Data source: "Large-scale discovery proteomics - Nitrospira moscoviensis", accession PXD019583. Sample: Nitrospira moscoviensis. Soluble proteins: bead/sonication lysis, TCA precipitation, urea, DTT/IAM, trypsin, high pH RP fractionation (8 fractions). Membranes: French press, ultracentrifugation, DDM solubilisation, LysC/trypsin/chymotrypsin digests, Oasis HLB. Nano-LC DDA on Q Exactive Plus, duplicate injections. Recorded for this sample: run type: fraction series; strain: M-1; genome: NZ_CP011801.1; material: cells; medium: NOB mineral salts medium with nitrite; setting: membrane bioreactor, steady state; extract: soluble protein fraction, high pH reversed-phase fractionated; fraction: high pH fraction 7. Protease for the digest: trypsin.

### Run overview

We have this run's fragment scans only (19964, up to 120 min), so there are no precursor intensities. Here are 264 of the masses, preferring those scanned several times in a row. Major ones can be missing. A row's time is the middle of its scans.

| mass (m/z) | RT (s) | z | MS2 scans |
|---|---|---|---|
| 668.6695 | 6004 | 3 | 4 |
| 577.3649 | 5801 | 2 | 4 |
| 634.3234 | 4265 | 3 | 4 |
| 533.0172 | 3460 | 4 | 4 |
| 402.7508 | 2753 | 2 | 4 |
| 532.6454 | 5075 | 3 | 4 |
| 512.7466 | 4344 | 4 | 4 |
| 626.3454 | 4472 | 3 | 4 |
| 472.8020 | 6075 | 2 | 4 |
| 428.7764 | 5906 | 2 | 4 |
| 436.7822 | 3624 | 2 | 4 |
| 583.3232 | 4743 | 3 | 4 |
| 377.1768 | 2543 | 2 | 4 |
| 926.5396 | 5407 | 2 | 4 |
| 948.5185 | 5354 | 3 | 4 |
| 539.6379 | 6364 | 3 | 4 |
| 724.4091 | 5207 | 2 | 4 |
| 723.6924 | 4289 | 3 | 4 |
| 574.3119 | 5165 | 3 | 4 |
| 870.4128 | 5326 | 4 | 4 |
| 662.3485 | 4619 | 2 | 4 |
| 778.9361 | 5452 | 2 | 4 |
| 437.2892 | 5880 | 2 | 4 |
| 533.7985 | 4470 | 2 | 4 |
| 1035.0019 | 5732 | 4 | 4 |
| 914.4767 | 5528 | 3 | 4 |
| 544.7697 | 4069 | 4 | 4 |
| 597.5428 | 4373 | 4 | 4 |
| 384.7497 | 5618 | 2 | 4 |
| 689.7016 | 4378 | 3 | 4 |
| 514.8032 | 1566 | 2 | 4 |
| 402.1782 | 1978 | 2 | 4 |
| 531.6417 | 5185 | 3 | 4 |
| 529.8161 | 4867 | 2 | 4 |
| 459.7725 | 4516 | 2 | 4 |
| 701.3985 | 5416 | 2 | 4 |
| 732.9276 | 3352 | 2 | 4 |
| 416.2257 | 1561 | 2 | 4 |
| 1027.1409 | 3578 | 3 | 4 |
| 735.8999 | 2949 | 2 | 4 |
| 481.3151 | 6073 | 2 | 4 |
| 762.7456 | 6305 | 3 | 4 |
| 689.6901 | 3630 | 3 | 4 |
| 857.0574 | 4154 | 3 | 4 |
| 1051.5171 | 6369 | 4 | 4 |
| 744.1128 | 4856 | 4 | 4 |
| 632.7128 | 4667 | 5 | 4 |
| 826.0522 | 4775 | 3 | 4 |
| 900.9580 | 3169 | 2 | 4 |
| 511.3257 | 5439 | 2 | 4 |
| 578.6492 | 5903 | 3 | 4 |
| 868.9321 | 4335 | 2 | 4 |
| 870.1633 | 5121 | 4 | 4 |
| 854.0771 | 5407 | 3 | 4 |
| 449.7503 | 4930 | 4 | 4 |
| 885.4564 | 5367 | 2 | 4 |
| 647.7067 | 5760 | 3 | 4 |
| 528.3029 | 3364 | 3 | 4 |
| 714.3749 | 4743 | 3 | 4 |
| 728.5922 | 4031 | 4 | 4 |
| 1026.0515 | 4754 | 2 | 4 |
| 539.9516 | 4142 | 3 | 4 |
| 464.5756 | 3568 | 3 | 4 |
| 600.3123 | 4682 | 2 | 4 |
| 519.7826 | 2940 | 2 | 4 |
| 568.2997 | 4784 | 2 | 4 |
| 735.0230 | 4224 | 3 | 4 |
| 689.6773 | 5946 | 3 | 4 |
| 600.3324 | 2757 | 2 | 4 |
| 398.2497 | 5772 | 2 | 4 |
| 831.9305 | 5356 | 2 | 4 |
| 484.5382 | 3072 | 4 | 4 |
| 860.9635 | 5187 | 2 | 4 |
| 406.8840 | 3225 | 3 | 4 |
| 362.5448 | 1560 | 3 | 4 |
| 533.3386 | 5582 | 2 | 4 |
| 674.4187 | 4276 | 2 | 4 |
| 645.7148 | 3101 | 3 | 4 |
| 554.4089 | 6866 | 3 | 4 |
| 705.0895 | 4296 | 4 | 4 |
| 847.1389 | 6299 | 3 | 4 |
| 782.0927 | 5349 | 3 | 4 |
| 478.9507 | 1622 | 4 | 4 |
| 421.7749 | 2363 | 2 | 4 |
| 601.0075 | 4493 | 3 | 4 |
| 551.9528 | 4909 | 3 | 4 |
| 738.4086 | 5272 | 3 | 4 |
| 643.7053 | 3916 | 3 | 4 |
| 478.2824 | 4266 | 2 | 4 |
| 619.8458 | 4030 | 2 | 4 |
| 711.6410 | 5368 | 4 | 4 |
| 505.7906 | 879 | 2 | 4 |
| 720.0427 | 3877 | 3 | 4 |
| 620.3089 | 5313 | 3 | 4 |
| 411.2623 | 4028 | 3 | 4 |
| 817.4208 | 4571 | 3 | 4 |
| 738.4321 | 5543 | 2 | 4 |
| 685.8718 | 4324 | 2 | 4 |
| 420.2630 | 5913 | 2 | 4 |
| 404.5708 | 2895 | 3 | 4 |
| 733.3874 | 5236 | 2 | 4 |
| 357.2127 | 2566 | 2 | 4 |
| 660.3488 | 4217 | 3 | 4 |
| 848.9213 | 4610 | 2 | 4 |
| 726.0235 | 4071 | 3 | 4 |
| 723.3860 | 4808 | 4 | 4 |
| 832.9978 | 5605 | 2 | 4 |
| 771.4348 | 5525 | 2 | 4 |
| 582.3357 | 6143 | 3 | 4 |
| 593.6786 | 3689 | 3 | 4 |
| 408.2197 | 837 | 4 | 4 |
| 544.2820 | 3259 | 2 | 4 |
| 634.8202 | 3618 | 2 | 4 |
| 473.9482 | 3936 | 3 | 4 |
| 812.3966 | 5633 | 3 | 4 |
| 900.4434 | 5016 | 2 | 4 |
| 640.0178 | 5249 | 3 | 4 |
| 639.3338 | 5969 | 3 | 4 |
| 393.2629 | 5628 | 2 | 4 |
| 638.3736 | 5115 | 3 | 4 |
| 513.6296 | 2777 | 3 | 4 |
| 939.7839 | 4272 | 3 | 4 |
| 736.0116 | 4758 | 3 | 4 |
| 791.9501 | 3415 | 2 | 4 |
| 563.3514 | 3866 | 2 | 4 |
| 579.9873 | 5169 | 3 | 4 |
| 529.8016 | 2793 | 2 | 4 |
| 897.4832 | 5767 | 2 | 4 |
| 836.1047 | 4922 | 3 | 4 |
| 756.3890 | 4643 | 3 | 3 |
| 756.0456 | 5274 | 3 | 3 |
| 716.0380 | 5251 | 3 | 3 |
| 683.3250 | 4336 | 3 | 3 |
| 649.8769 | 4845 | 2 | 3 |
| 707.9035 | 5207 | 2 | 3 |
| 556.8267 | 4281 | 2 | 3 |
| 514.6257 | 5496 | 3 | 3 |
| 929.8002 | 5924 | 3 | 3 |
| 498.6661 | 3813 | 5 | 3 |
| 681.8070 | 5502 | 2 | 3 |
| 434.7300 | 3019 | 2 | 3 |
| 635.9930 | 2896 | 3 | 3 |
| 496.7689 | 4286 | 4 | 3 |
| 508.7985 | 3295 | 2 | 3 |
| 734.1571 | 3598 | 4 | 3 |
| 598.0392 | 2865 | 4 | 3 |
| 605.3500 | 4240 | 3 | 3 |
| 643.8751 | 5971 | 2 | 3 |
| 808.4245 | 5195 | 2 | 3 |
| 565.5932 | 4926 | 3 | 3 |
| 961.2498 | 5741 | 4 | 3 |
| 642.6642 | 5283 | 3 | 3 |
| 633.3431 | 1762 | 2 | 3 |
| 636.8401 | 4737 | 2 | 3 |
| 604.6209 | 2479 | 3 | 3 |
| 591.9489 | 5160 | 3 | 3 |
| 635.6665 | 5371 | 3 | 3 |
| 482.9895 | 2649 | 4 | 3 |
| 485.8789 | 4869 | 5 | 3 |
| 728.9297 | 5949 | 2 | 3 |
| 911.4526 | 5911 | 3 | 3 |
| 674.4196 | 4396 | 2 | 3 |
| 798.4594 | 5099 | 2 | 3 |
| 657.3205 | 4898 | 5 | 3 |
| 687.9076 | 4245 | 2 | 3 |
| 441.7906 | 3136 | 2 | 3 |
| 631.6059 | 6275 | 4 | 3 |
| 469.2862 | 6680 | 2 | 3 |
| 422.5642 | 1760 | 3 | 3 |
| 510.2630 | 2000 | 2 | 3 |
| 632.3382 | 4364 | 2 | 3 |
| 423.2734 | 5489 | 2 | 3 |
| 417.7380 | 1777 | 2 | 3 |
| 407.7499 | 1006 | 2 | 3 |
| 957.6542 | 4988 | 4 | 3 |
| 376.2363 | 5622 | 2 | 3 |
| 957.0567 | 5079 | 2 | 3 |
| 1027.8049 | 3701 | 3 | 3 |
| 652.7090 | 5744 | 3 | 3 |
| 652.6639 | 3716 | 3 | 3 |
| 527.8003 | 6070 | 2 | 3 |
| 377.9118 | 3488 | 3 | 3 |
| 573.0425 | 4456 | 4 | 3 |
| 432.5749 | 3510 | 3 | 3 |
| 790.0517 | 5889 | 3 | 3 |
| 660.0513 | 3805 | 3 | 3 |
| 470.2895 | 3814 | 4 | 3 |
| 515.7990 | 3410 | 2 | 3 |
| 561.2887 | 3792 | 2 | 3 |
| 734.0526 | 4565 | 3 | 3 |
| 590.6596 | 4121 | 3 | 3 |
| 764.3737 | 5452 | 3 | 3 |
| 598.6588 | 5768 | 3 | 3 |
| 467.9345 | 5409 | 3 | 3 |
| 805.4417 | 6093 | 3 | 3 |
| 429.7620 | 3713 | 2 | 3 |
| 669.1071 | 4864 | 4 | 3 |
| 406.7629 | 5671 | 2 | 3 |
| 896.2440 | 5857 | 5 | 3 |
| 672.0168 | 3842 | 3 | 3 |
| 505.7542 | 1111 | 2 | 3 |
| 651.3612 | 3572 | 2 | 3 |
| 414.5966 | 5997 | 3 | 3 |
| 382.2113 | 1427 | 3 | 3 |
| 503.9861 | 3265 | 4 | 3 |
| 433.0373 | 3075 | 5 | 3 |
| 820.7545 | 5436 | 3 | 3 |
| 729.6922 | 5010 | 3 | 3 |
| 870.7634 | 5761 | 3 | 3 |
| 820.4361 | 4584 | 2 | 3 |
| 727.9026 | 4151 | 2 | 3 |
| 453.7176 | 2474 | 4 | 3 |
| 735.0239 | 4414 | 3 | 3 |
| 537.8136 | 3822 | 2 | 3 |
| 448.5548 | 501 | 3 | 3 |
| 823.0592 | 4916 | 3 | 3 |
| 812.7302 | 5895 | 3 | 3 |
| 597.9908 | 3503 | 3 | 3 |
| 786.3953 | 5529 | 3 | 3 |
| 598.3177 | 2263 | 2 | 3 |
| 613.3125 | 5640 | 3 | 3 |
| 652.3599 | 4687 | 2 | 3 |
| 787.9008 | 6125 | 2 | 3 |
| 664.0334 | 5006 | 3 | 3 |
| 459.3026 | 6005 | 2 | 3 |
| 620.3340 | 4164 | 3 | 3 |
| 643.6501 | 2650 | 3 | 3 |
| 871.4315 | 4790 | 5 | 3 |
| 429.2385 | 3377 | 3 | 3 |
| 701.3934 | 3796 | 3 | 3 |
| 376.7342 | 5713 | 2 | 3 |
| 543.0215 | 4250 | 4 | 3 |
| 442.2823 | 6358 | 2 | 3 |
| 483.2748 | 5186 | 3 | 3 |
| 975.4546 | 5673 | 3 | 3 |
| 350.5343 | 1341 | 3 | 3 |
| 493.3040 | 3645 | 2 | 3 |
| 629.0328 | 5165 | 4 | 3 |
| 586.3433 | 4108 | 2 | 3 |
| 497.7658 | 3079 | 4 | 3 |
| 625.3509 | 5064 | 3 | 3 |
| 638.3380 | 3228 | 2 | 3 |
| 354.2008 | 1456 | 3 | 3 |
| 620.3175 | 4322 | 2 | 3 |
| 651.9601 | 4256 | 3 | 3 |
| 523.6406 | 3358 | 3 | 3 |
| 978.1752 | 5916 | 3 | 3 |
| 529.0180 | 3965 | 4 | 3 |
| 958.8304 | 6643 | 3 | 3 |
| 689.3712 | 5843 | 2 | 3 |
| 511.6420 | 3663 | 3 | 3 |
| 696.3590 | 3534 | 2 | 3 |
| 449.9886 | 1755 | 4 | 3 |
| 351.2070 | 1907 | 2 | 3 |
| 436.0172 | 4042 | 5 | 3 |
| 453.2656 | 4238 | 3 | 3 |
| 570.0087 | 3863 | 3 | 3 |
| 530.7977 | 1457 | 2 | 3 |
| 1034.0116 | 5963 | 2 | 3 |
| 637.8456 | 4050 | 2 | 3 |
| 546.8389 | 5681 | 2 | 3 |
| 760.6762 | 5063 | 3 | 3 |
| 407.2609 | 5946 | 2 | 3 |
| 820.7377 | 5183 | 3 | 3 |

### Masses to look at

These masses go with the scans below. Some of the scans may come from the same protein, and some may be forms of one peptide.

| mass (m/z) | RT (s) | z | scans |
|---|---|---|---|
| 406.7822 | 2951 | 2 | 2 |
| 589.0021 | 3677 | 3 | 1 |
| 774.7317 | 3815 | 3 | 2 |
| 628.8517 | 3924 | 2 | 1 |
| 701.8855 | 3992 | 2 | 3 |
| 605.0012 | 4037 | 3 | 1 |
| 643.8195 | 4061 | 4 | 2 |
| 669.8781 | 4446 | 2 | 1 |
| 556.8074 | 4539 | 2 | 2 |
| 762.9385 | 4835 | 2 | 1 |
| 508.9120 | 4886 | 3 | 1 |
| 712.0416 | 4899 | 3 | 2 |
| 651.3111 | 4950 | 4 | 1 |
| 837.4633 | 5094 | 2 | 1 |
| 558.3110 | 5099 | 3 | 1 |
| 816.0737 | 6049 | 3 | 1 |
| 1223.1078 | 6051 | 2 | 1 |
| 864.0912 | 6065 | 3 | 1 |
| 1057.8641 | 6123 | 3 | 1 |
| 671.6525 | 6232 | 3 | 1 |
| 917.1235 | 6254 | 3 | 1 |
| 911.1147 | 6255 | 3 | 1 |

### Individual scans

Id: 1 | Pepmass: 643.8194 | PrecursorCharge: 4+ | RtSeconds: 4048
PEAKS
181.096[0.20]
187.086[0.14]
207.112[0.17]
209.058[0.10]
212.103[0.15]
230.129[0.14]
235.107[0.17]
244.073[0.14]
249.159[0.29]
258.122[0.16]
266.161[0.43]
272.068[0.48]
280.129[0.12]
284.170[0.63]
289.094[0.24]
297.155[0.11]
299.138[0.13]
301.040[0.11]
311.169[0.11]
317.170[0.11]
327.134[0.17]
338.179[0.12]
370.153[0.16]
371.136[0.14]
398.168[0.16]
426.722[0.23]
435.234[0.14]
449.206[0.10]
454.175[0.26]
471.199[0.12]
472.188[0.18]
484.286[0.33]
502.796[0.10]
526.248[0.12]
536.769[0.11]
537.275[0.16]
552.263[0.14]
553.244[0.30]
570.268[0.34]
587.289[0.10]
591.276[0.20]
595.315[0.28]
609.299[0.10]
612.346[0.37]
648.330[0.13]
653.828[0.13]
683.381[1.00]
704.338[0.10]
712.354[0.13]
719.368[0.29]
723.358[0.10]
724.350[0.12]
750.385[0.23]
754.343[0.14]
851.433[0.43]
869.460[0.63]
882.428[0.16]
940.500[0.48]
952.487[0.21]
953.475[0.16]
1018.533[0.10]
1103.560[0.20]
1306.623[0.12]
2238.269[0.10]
Match: QC(cam)VTVKPTYSAAYYAWAQSLHK
Match probability: 0.90
Explained peaks:
284.170	y2
484.286	y4
612.346	y5
683.381	y6
869.460	y7
435.234	y7^2
940.500	y8
1103.560	y9
587.289	y15^3
289.094	b2
653.828	b12^2
266.161	y2-H2O
595.315	y5-NH3
426.722	y7-NH3^2
272.068	b2-NH3
370.153	b3-H2O
371.136	b3-NH3
471.199	b4-H2O
472.188	b4-NH3
570.268	b5-H2O
609.299	b11-H2O^2
207.112	AY-CO internal
230.129	AW-CO internal
235.107	AY internal
258.122	AW internal
299.138	YY-CO internal
327.134	YY internal
338.179	SLH internal
398.168	AYY internal
591.276	PTYSAA internal

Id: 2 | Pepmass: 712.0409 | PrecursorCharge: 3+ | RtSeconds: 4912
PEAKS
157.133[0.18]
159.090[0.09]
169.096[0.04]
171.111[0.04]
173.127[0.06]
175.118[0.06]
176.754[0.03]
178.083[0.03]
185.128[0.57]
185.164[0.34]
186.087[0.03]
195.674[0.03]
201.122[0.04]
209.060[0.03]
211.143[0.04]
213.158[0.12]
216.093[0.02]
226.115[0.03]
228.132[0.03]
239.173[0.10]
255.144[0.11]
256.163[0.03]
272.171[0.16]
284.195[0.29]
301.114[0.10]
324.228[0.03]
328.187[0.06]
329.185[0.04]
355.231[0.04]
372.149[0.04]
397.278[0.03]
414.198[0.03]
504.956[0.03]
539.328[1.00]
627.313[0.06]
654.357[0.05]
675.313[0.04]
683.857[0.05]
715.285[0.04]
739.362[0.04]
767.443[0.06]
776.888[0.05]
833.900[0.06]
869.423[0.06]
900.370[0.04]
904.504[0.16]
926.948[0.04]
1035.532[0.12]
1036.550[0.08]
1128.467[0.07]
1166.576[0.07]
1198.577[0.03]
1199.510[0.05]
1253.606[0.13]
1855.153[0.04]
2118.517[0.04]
Match: LAVLAN(deam)GQLSMMHIDPAVPR
Match probability: 0.55
Could also be: LAVLANGQ(deam)LSMMHIDPAVPR, 0.40
These differ only in where the modification sits.
Explained peaks, taking the likeliest candidate:
175.118	y1
272.171	y2
539.328	y5
654.357	y6
767.443	y7
904.504	y8
1035.532	y9
1166.576	y10
1253.606	y11
627.313	y11^2
683.857	y12^2
833.900	y15^2
869.423	y16^2
185.128	b2
284.195	b3
397.278	b4
255.144	y2-NH3
739.362	y13-NH3^2
157.133	a2
169.096	PA internal
171.111	AV internal
173.127	LS-CO internal
185.164	VL-CO internal
186.087	GQ internal
201.122	LS internal
213.158	VL internal
301.114	N(deam)GQ internal
355.231	AVLA internal
372.149	AN(deam)GQ internal
414.198	N(deam)GQL internal

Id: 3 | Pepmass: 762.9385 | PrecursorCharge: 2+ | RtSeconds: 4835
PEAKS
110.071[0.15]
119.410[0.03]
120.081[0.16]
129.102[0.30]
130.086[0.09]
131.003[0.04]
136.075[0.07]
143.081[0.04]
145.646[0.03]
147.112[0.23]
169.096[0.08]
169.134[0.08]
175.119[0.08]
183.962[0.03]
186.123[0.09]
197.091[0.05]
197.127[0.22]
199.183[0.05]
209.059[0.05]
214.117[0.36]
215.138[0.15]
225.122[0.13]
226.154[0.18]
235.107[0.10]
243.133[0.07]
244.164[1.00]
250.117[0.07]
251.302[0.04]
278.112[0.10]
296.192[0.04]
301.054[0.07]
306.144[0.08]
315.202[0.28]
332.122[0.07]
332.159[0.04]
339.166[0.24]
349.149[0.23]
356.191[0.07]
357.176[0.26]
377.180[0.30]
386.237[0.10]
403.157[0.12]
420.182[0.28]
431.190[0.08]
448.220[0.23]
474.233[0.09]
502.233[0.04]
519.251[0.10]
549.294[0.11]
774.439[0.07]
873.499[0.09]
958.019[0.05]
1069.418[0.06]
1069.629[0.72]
Match: ELNVPVVALSQLSR
Match probability: 0.90
Explained peaks:
175.119	y1
774.439	y7
873.499	y8
1069.629	y10
243.133	b2
357.176	b3
225.122	b2-H2O
339.166	b3-H2O
215.138	a2

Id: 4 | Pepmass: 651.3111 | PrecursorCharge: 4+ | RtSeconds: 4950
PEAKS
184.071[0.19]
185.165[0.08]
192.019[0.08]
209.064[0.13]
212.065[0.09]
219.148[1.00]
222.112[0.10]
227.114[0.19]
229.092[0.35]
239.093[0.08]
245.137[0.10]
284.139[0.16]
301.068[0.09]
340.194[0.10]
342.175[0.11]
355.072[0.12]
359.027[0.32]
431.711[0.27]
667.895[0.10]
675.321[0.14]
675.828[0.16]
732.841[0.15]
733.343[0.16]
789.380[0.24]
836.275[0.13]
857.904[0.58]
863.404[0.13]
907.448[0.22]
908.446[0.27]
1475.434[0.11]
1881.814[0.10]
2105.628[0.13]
Match: FVGDSPWVHLDIASTDWSERER
Match probability: 0.90
Explained peaks:
431.711	y6^2
675.321	y11^2
732.841	y12^2
789.380	y13^2
857.904	y14^2
907.448	y15^2
219.148	a2
284.139	PW internal
675.828	y11^2 isotope
733.343	y12^2 isotope

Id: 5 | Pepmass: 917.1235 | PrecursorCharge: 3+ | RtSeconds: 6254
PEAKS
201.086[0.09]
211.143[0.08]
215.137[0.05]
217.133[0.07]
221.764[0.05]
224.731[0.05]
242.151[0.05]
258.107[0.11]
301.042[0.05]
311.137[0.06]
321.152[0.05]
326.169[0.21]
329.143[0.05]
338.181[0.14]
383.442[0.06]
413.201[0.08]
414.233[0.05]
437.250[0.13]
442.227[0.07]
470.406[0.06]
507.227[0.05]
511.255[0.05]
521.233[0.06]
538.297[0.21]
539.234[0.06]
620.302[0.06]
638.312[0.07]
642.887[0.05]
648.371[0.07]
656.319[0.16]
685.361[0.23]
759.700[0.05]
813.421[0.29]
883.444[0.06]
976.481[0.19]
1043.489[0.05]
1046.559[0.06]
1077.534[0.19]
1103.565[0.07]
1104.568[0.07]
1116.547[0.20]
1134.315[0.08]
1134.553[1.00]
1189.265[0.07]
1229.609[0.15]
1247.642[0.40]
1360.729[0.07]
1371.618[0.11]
Match: GSSPIDVGQAM(ox)AEGAILGTYQFTVYR at M+2
Match probability: 0.90
Explained peaks:
338.181	y2
437.250	y3
538.297	y4
685.361	y5
813.421	y6
976.481	y7
1077.534	y8
1134.553	y9
1247.642	y10
1360.729	y11
329.143	b4
442.227	b5
656.319	b7
321.152	y2-NH3
1116.547	y9-H2O
1229.609	y10-H2O
311.137	b4-H2O
638.312	b7-H2O
414.233	a5
201.086	AE internal
211.143	PI internal
242.151	GAI internal
258.107	AEG internal
326.169	PID internal
413.201	SPID internal
511.255	FTVY internal

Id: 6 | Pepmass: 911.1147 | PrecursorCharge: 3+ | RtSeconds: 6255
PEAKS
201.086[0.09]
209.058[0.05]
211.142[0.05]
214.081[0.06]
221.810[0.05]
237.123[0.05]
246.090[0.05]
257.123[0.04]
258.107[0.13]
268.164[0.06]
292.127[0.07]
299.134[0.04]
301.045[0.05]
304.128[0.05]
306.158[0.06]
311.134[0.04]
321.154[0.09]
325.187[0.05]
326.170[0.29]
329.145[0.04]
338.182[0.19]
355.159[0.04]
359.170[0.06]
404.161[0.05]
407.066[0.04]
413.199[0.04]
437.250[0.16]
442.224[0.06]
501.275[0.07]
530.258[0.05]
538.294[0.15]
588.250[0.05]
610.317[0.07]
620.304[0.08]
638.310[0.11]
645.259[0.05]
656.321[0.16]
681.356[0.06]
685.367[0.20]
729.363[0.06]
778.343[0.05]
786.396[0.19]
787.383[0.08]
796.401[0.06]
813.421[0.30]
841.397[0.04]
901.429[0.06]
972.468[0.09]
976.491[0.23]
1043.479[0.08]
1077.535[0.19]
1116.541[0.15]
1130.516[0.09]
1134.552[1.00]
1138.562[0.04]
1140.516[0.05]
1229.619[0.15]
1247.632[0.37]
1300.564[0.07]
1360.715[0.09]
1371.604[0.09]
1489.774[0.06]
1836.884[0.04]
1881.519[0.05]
Match: GSSPIDVGQAMAEGAILGTYQFTVYR
Match probability: 0.99
Explained peaks:
338.182	y2
437.250	y3
538.294	y4
685.367	y5
813.421	y6
976.491	y7
1077.535	y8
1134.552	y9
1247.632	y10
1360.715	y11
329.145	b4
442.224	b5
656.321	b7
841.397	b9
1043.479	b11
1300.564	b14
1371.604	b15
321.154	y2-NH3
796.401	y6-NH3
530.258	y8-H2O^2
1116.541	y9-H2O
1229.619	y10-H2O
901.429	y16-H2O^2
214.081	b3-H2O
311.134	b4-H2O
638.310	b7-H2O
201.086	AE internal
211.142	PI internal
257.123	GQA internal
258.107	AEG internal
292.127	YQ internal
326.170	PID internal
413.199	SPID internal
610.317	PIDVGQ internal

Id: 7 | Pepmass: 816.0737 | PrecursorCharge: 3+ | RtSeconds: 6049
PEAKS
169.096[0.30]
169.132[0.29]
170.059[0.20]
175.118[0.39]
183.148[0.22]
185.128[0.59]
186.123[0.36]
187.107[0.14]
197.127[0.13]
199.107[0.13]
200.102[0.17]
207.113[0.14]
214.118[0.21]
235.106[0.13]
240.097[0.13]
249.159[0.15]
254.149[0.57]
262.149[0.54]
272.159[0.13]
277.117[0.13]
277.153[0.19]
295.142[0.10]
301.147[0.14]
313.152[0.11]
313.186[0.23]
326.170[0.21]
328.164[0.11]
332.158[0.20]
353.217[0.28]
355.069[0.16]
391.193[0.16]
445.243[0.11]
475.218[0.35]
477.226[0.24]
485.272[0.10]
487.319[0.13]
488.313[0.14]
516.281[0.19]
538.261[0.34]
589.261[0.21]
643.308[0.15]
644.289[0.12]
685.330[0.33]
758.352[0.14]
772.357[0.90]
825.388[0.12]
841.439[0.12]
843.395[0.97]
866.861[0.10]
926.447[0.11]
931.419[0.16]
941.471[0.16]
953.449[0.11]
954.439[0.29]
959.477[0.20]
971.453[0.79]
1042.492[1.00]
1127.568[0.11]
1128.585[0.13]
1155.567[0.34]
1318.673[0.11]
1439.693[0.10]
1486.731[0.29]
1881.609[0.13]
Match: AISVNPTFEPAYLAQASFFESR at M+1
Match probability: 0.99
Explained peaks:
175.118	y1
262.149	y2
391.193	y3
538.261	y4
685.330	y5
772.357	y6
843.395	y7
971.453	y8
1042.492	y9
1155.567	y10
1486.731	y13
185.128	b2
272.159	b3
485.272	b5
959.477	b9
1127.568	b11
825.388	y7-H2O
953.449	y8-H2O
954.439	y8-NH3
477.226	y8-H2O^2
254.149	b3-H2O
353.217	b4-H2O
941.471	b9-H2O
169.096	PA internal
186.123	VN-CO internal
187.107	SV internal
199.107	PT internal
200.102	AQ internal
207.113	AY-CO internal
214.118	VN internal
235.106	AY internal
249.159	YL-CO internal
277.117	FE internal
277.153	YL internal
295.142	FF internal
301.147	SVN internal
313.152	NPT internal
313.186	LAQ internal
332.158	PAY internal
445.243	PAYL internal
475.218	PTFE internal
516.281	PAYLA internal
643.308	PTFEPA internal

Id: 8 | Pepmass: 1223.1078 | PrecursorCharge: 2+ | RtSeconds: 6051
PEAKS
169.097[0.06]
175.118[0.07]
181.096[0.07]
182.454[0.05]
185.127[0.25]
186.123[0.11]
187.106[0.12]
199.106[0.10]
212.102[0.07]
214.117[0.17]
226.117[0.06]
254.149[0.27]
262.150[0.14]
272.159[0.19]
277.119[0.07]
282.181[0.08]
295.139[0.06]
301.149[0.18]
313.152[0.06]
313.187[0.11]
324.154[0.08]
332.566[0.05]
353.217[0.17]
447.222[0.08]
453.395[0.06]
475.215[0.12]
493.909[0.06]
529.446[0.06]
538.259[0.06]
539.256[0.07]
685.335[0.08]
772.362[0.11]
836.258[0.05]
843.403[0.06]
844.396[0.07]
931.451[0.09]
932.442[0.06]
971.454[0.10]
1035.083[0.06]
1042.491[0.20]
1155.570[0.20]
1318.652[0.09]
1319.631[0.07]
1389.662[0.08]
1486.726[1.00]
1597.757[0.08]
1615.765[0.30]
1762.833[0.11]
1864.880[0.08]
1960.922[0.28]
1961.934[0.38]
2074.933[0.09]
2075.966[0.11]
Match: AISVNPTFEPAYLAQASFFESR
Match probability: 0.99
Explained peaks:
175.118	y1
262.150	y2
538.259	y4
685.335	y5
772.362	y6
843.403	y7
971.454	y8
1042.491	y9
1155.570	y10
1389.662	y12
1486.726	y13
1615.765	y14
1762.833	y15
932.442	y16^2
1960.922	y17
185.127	b2
272.159	b3
1597.757	y14-H2O
254.149	b3-H2O
353.217	b4-H2O
169.097	PA internal
181.096	PT-H2O internal
186.123	VN-CO internal
187.106	SV internal
199.106	PT internal
212.102	NP internal
214.117	VN internal
277.119	FE internal
301.149	SVN internal
313.187	LAQ internal
475.215	PTFE internal
1961.934	y17 isotope

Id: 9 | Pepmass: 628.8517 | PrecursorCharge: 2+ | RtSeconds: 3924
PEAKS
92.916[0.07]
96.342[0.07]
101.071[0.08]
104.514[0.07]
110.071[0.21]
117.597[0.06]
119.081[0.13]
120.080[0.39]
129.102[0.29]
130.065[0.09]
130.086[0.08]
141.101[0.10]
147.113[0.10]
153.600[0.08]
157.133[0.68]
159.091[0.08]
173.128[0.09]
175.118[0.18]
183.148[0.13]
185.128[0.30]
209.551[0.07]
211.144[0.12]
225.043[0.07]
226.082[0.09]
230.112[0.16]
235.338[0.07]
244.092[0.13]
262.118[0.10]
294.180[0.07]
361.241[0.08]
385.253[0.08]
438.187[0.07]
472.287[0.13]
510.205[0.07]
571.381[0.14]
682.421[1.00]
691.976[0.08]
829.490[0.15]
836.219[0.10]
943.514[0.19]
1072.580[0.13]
Match: AIENFPISPLR
Match probability: 0.99
Explained peaks:
175.118	y1
385.253	y3
472.287	y4
682.421	y6
829.490	y7
1072.580	y9
185.128	b2
157.133	a2
183.148	PI-CO internal
211.144	PI internal
226.082	EN-H2O internal
244.092	EN internal
262.118	NF internal
120.080	imm. F

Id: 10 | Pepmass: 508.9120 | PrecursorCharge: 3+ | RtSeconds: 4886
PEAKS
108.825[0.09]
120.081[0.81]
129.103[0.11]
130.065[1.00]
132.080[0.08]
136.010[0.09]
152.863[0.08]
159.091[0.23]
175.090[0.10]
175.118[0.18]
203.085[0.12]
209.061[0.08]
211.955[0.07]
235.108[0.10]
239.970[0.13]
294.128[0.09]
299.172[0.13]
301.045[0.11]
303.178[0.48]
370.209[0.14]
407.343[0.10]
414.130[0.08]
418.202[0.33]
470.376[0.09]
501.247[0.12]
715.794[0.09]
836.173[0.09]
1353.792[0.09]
Match: no confident match

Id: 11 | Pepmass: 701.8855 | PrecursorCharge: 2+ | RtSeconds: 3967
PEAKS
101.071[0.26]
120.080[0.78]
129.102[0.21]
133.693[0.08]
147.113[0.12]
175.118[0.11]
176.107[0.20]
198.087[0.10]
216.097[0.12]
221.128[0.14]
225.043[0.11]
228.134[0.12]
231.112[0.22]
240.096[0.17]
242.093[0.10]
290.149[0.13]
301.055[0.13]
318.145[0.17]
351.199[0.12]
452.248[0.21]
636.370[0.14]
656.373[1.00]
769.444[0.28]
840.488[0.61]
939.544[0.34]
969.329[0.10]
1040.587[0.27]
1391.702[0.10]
Match: AGSFTVALPSVTPR
Match probability: 0.90
Explained peaks:
175.118	y1
656.373	y6
769.444	y7
840.488	y8
939.544	y9
1040.587	y10
216.097	b3
198.087	b3-H2O
101.071	a2
120.080	imm. F

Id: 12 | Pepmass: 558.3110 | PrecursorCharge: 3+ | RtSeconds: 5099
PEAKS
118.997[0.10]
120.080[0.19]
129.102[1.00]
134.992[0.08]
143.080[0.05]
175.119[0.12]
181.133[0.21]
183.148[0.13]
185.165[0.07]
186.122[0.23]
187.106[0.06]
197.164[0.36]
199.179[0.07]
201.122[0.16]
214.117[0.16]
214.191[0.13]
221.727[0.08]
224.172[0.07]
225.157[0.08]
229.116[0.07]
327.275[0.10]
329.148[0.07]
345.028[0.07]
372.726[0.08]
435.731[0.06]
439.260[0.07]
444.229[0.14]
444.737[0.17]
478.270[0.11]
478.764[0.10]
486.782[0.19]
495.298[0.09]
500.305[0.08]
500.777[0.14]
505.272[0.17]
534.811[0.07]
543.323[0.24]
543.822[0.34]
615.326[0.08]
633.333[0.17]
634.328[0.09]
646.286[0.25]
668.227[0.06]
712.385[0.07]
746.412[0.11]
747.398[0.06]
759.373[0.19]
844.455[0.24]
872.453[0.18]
Match: NVDVIVTSVLQTTAGR
Match probability: 0.90
Explained peaks:
175.119	y1
505.272	y5
633.333	y6
746.412	y7
214.117	b2
329.148	b3
615.326	y6-H2O
186.122	a2

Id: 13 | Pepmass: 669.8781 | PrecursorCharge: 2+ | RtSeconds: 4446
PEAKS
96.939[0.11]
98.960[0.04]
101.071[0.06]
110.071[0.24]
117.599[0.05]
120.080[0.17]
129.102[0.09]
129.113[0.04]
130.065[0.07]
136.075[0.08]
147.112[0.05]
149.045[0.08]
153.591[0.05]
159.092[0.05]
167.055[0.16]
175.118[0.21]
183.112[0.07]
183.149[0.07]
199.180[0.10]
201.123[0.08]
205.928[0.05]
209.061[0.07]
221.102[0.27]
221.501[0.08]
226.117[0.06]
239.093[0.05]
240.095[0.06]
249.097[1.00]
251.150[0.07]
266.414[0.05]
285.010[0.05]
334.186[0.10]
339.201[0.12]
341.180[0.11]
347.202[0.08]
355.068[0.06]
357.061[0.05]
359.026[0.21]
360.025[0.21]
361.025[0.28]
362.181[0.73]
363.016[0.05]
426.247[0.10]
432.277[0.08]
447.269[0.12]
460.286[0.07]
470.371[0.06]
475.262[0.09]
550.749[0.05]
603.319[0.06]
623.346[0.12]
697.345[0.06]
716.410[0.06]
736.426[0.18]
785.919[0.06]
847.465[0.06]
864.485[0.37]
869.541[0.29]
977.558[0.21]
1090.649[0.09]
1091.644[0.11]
Match: (pyro)-QHLIQLYIATR
Match probability: 0.99
Explained peaks:
175.118	y1
347.202	y3
460.286	y4
623.346	y5
736.426	y6
864.485	y7
977.558	y8
1090.649	y9
249.097	b2
362.181	b3
475.262	b4
603.319	b5
716.410	b6
847.465	y7-NH3
221.102	a2
334.186	a3
447.269	a4
251.150	HL internal
101.071	imm. Q
110.071	imm. H
129.113	imm. R
136.075	imm. Y
1091.644	y9 isotope

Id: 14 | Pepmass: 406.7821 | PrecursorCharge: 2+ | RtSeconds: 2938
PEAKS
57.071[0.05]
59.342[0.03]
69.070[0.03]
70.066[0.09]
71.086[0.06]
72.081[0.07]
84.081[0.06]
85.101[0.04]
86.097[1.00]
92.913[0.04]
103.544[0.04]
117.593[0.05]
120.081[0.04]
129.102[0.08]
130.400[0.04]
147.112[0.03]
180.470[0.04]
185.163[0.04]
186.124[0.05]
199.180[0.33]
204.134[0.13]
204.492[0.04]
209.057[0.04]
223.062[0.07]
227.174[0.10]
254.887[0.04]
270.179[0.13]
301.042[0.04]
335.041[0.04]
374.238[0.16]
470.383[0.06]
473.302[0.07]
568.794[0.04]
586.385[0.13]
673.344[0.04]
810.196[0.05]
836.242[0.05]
Match: IILVGLGK
Match probability: 0.99
Explained peaks:
147.112	y1
204.134	y2
374.238	y4
473.302	y5
586.385	y6
227.174	b2
129.102	y1-H2O
186.124	y2-H2O
199.180	a2
270.179	LVG internal
72.081	imm. V
84.081	imm. K-NH3
86.097	imm. L/I

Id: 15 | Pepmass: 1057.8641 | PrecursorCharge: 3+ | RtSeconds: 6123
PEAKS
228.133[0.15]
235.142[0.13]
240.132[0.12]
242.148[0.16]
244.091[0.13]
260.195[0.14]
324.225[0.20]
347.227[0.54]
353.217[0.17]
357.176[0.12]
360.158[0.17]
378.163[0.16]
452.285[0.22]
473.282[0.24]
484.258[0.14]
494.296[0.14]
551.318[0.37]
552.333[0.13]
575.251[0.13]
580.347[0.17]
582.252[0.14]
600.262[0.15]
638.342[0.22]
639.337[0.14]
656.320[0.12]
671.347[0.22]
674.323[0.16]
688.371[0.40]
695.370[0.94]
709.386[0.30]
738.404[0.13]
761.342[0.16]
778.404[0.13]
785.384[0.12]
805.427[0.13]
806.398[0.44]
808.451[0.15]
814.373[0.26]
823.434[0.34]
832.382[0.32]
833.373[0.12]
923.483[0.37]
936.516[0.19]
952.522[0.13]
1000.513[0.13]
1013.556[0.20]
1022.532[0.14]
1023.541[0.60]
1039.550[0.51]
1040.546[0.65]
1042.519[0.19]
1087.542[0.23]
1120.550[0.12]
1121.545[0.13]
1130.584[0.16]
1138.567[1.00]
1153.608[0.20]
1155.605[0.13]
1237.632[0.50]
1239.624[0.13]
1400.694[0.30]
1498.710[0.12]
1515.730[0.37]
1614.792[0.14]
Match: VIMDSQSAP(ox)LLQGAEVDYVDSLQGSGFSIK at M+1
Match probability: 0.90
Explained peaks:
260.195	y2
347.227	y3
494.296	y4
551.318	y5
638.342	y6
695.370	y7
823.434	y8
936.516	y9
1023.541	y10
1138.567	y11
1237.632	y12
1400.694	y13
1515.730	y14
1614.792	y15
674.323	b6
761.342	b7
832.382	b8
805.427	y8-H2O
806.398	y8-NH3
1120.550	y11-H2O
1121.545	y11-NH3
1498.710	y14-NH3
814.373	b8-H2O
242.148	LQ internal
357.176	GAEV internal
360.158	IMD internal
378.163	VDY internal

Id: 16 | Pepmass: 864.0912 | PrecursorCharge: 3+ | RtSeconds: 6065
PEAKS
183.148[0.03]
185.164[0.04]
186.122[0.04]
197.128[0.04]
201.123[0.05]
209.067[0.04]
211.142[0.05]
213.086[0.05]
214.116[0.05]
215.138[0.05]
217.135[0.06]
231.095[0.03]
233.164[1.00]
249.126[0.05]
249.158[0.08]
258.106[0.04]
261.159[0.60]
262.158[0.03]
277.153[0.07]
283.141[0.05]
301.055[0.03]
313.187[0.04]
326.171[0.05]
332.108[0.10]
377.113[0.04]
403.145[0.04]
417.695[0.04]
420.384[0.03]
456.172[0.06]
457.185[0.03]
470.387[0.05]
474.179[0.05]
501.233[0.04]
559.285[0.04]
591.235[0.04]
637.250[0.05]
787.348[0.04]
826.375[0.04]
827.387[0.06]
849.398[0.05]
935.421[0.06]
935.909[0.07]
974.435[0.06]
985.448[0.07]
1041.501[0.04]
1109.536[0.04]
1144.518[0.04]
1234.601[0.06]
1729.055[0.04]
Match: unidentified

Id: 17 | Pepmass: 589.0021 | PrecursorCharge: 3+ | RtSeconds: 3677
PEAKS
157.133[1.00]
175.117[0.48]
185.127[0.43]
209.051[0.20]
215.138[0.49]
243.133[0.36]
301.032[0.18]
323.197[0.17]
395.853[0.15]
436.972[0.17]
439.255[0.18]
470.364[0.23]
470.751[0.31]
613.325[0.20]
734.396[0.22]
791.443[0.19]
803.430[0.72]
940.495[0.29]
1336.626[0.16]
Match: ALLELTLAHGQTTLQR
Match probability: 0.90
Explained peaks:
175.117	y1
803.430	y7
940.495	y8
470.751	y8^2
613.325	y11^2
734.396	y13^2
185.127	b2
157.133	a2
215.138	LT internal
243.133	LE internal

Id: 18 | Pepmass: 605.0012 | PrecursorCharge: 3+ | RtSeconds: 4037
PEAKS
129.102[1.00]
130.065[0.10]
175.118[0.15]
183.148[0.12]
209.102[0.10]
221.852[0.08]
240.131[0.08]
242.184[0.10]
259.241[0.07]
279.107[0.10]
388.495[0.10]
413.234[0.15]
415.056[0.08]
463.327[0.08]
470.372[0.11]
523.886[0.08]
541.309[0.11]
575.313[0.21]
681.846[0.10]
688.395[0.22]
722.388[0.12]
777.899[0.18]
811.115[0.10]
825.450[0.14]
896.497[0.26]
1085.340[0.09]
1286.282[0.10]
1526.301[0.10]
Match: LKQFSEAIAHLTEAVR
Match probability: 0.90
Explained peaks:
175.118	y1
575.313	y5
688.395	y6
825.450	y7
413.234	y7^2
896.497	y8
722.388	y13^2
242.184	b2
777.899	y14-NH3^2

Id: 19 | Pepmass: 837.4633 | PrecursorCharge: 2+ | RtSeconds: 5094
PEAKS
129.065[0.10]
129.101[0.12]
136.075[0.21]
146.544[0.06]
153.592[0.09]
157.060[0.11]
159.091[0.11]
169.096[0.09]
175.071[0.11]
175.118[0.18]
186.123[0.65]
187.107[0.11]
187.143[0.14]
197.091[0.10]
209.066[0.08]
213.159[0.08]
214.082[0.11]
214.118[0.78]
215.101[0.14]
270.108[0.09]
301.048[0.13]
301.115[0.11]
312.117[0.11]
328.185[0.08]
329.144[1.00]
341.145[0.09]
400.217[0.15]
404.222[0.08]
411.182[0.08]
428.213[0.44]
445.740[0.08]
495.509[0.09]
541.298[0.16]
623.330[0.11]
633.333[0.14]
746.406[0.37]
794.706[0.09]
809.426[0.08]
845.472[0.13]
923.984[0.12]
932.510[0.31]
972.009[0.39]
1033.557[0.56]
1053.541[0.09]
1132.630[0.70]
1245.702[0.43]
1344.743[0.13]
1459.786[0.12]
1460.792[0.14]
Match: NVDVIVTSVLQTTAGR at M+1
Match probability: 0.99
Explained peaks:
175.118	y1
404.222	y4
633.333	y6
746.406	y7
845.472	y8
932.510	y9
1033.557	y10
1132.630	y11
1245.702	y12
1459.786	y14
214.118	b2
329.144	b3
428.213	b4
541.298	b5
197.091	b2-NH3
312.117	b3-NH3
411.182	b4-NH3
623.330	b6-NH3
186.123	a2
400.217	a4
129.065	AG internal
169.096	SV-H2O internal
187.107	SV internal
213.159	VI internal
215.101	VD internal
328.185	DVI internal
1460.792	y14 isotope

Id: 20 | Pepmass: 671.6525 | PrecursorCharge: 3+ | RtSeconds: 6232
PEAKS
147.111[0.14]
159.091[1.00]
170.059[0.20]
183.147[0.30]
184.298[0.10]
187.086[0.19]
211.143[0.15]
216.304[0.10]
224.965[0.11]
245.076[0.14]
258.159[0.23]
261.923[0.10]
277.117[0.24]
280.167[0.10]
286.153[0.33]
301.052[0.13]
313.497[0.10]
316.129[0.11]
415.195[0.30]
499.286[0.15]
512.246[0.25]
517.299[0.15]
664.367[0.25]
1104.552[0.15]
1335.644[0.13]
Match: VWEMPLWDEYFEQLK
Match probability: 0.90
Explained peaks:
147.111	y1
517.299	y4
664.367	y5
286.153	b2
415.195	b3
499.286	y4-H2O
258.159	a2
183.147	PL-CO internal
211.143	PL internal
245.076	DE internal
277.117	FE internal
316.129	WE internal
512.246	PLWD internal
159.091	imm. W

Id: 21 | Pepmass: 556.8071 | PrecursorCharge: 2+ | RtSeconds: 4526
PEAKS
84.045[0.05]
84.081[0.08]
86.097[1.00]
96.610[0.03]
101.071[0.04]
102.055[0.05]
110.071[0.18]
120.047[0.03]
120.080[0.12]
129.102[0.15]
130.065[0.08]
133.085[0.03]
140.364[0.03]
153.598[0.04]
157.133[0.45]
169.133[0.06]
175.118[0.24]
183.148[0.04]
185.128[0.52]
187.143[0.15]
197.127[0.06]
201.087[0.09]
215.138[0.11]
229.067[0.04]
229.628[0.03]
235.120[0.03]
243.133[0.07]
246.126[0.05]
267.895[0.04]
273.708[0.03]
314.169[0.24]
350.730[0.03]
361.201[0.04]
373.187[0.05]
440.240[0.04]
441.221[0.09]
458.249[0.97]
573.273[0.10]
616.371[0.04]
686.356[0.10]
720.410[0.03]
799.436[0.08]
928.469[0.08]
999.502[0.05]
Match: LAELLDPWR
Match probability: 0.99
Explained peaks:
175.118	y1
361.201	y2
458.249	y3
573.273	y4
686.356	y5
799.436	y6
928.469	y7
185.128	b2
314.169	b3
440.240	y3-H2O
441.221	y3-NH3
157.133	a2
201.087	AE internal
215.138	EL-CO internal
243.133	EL internal
84.045	imm. E-H2O
86.097	imm. L/I
102.055	imm. E

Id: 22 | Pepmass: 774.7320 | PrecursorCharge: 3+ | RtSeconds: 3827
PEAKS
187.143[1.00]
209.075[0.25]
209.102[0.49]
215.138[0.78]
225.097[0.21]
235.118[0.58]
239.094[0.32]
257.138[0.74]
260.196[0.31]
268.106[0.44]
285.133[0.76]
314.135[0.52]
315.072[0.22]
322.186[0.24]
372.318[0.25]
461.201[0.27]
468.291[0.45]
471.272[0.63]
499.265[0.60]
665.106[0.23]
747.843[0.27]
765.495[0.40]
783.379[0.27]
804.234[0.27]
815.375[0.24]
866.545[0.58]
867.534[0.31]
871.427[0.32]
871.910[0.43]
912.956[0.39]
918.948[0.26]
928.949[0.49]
Match: TIFHPTDFSADSHTALIHALK
Match probability: 0.90
Explained peaks:
260.196	y2
468.291	y4
765.495	y7
866.545	y8
215.138	b2
499.265	b4
918.948	b17-H2O^2
187.143	a2
471.272	a4
314.135	PTD internal
322.186	IHA internal
461.201	PTDF internal

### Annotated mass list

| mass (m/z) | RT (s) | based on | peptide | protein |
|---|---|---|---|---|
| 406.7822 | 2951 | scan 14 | IILVGLGK | pepA |
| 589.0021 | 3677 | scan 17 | ALLELTLAHGQTTLQR | Putative HTH-type transcriptional regulator rrf2-like (A0A0K2GFG9) |
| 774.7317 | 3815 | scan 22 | TIFHPTDFSADSHTALIHALK | Putative Universal stress protein (A0A0K2G9E5) |
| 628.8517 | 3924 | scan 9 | AIENFPISPLR | fumC |
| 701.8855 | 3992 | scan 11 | AGSFTVALPSVTPR | pepA |
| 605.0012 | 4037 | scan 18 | LKQFSEAIAHLTEAVR | Uncharacterized protein (A0A0K2GH35) |
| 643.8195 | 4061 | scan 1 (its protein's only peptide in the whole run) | QC(cam)VTVKPTYSAAYYAWAQSLHK | Uncharacterized protein (A0A0K2GHA6) (rests on one peptide) |
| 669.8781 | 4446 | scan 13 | (pyro)-QHLIQLYIATR | Uncharacterized protein (A0A0K2GH35) |
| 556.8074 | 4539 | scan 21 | LAELLDPWR | fumC |
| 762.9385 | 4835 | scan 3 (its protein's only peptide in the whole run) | ELNVPVVALSQLSR | dnaC (rests on one peptide) |
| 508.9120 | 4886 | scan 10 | unassigned | - |
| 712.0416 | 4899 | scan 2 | LAVLAN(deam)GQLSMMHIDPAVPR (site uncertain) | Putative Universal stress protein (A0A0K2G9E5) |
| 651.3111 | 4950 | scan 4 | FVGDSPWVHLDIASTDWSERER | pepA |
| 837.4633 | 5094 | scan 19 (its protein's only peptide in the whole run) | NVDVIVTSVLQTTAGR at M+1 | TRAM domain-containing protein (A0A0K2GFY0) (rests on one peptide) |
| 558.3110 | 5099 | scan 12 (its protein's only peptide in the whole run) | NVDVIVTSVLQTTAGR | TRAM domain-containing protein (A0A0K2GFY0) (rests on one peptide) |
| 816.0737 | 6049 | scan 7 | AISVNPTFEPAYLAQASFFESR at M+1 | Uncharacterized protein (A0A0K2GH35) |
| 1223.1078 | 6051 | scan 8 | AISVNPTFEPAYLAQASFFESR | Uncharacterized protein (A0A0K2GH35) |
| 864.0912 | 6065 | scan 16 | unassigned | - |
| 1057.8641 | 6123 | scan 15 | VIMDSQSAP(ox)LLQGAEVDYVDSLQGSGFSIK at M+1 | erpA |
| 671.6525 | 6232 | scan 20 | VWEMPLWDEYFEQLK | pepA |
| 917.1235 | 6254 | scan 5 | GSSPIDVGQAM(ox)AEGAILGTYQFTVYR at M+2 | pepA |
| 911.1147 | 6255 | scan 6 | GSSPIDVGQAMAEGAILGTYQFTVYR | pepA |

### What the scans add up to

- Scans 2 and 22: 2 peptides of Putative Universal stress protein (NITMOv2_1043, A0A0K2G9E5). These scans cover residues 12-52 of its 281 residues.
- Scans 4, 5, 6, 11, 14 and 20: 5 peptides of Probable cytosol aminopeptidase (pepA, A0A0K2G6Y2). These scans cover residues 77-84, 109-148, 417-431 and 457-478 of its 502 residues.
- Scans 7, 8, 13 and 18: 3 peptides of Uncharacterized protein (NITMOv2_3773, A0A0K2GH35). These scans cover residues 204-225, 251-261 and 362-377 of its 592 residues.
- Scans 9 and 21: 2 peptides of Fumarate hydratase class II (fumC, A0A0K2GC26). These scans cover residues 44-54 and 464-472 of its 485 residues.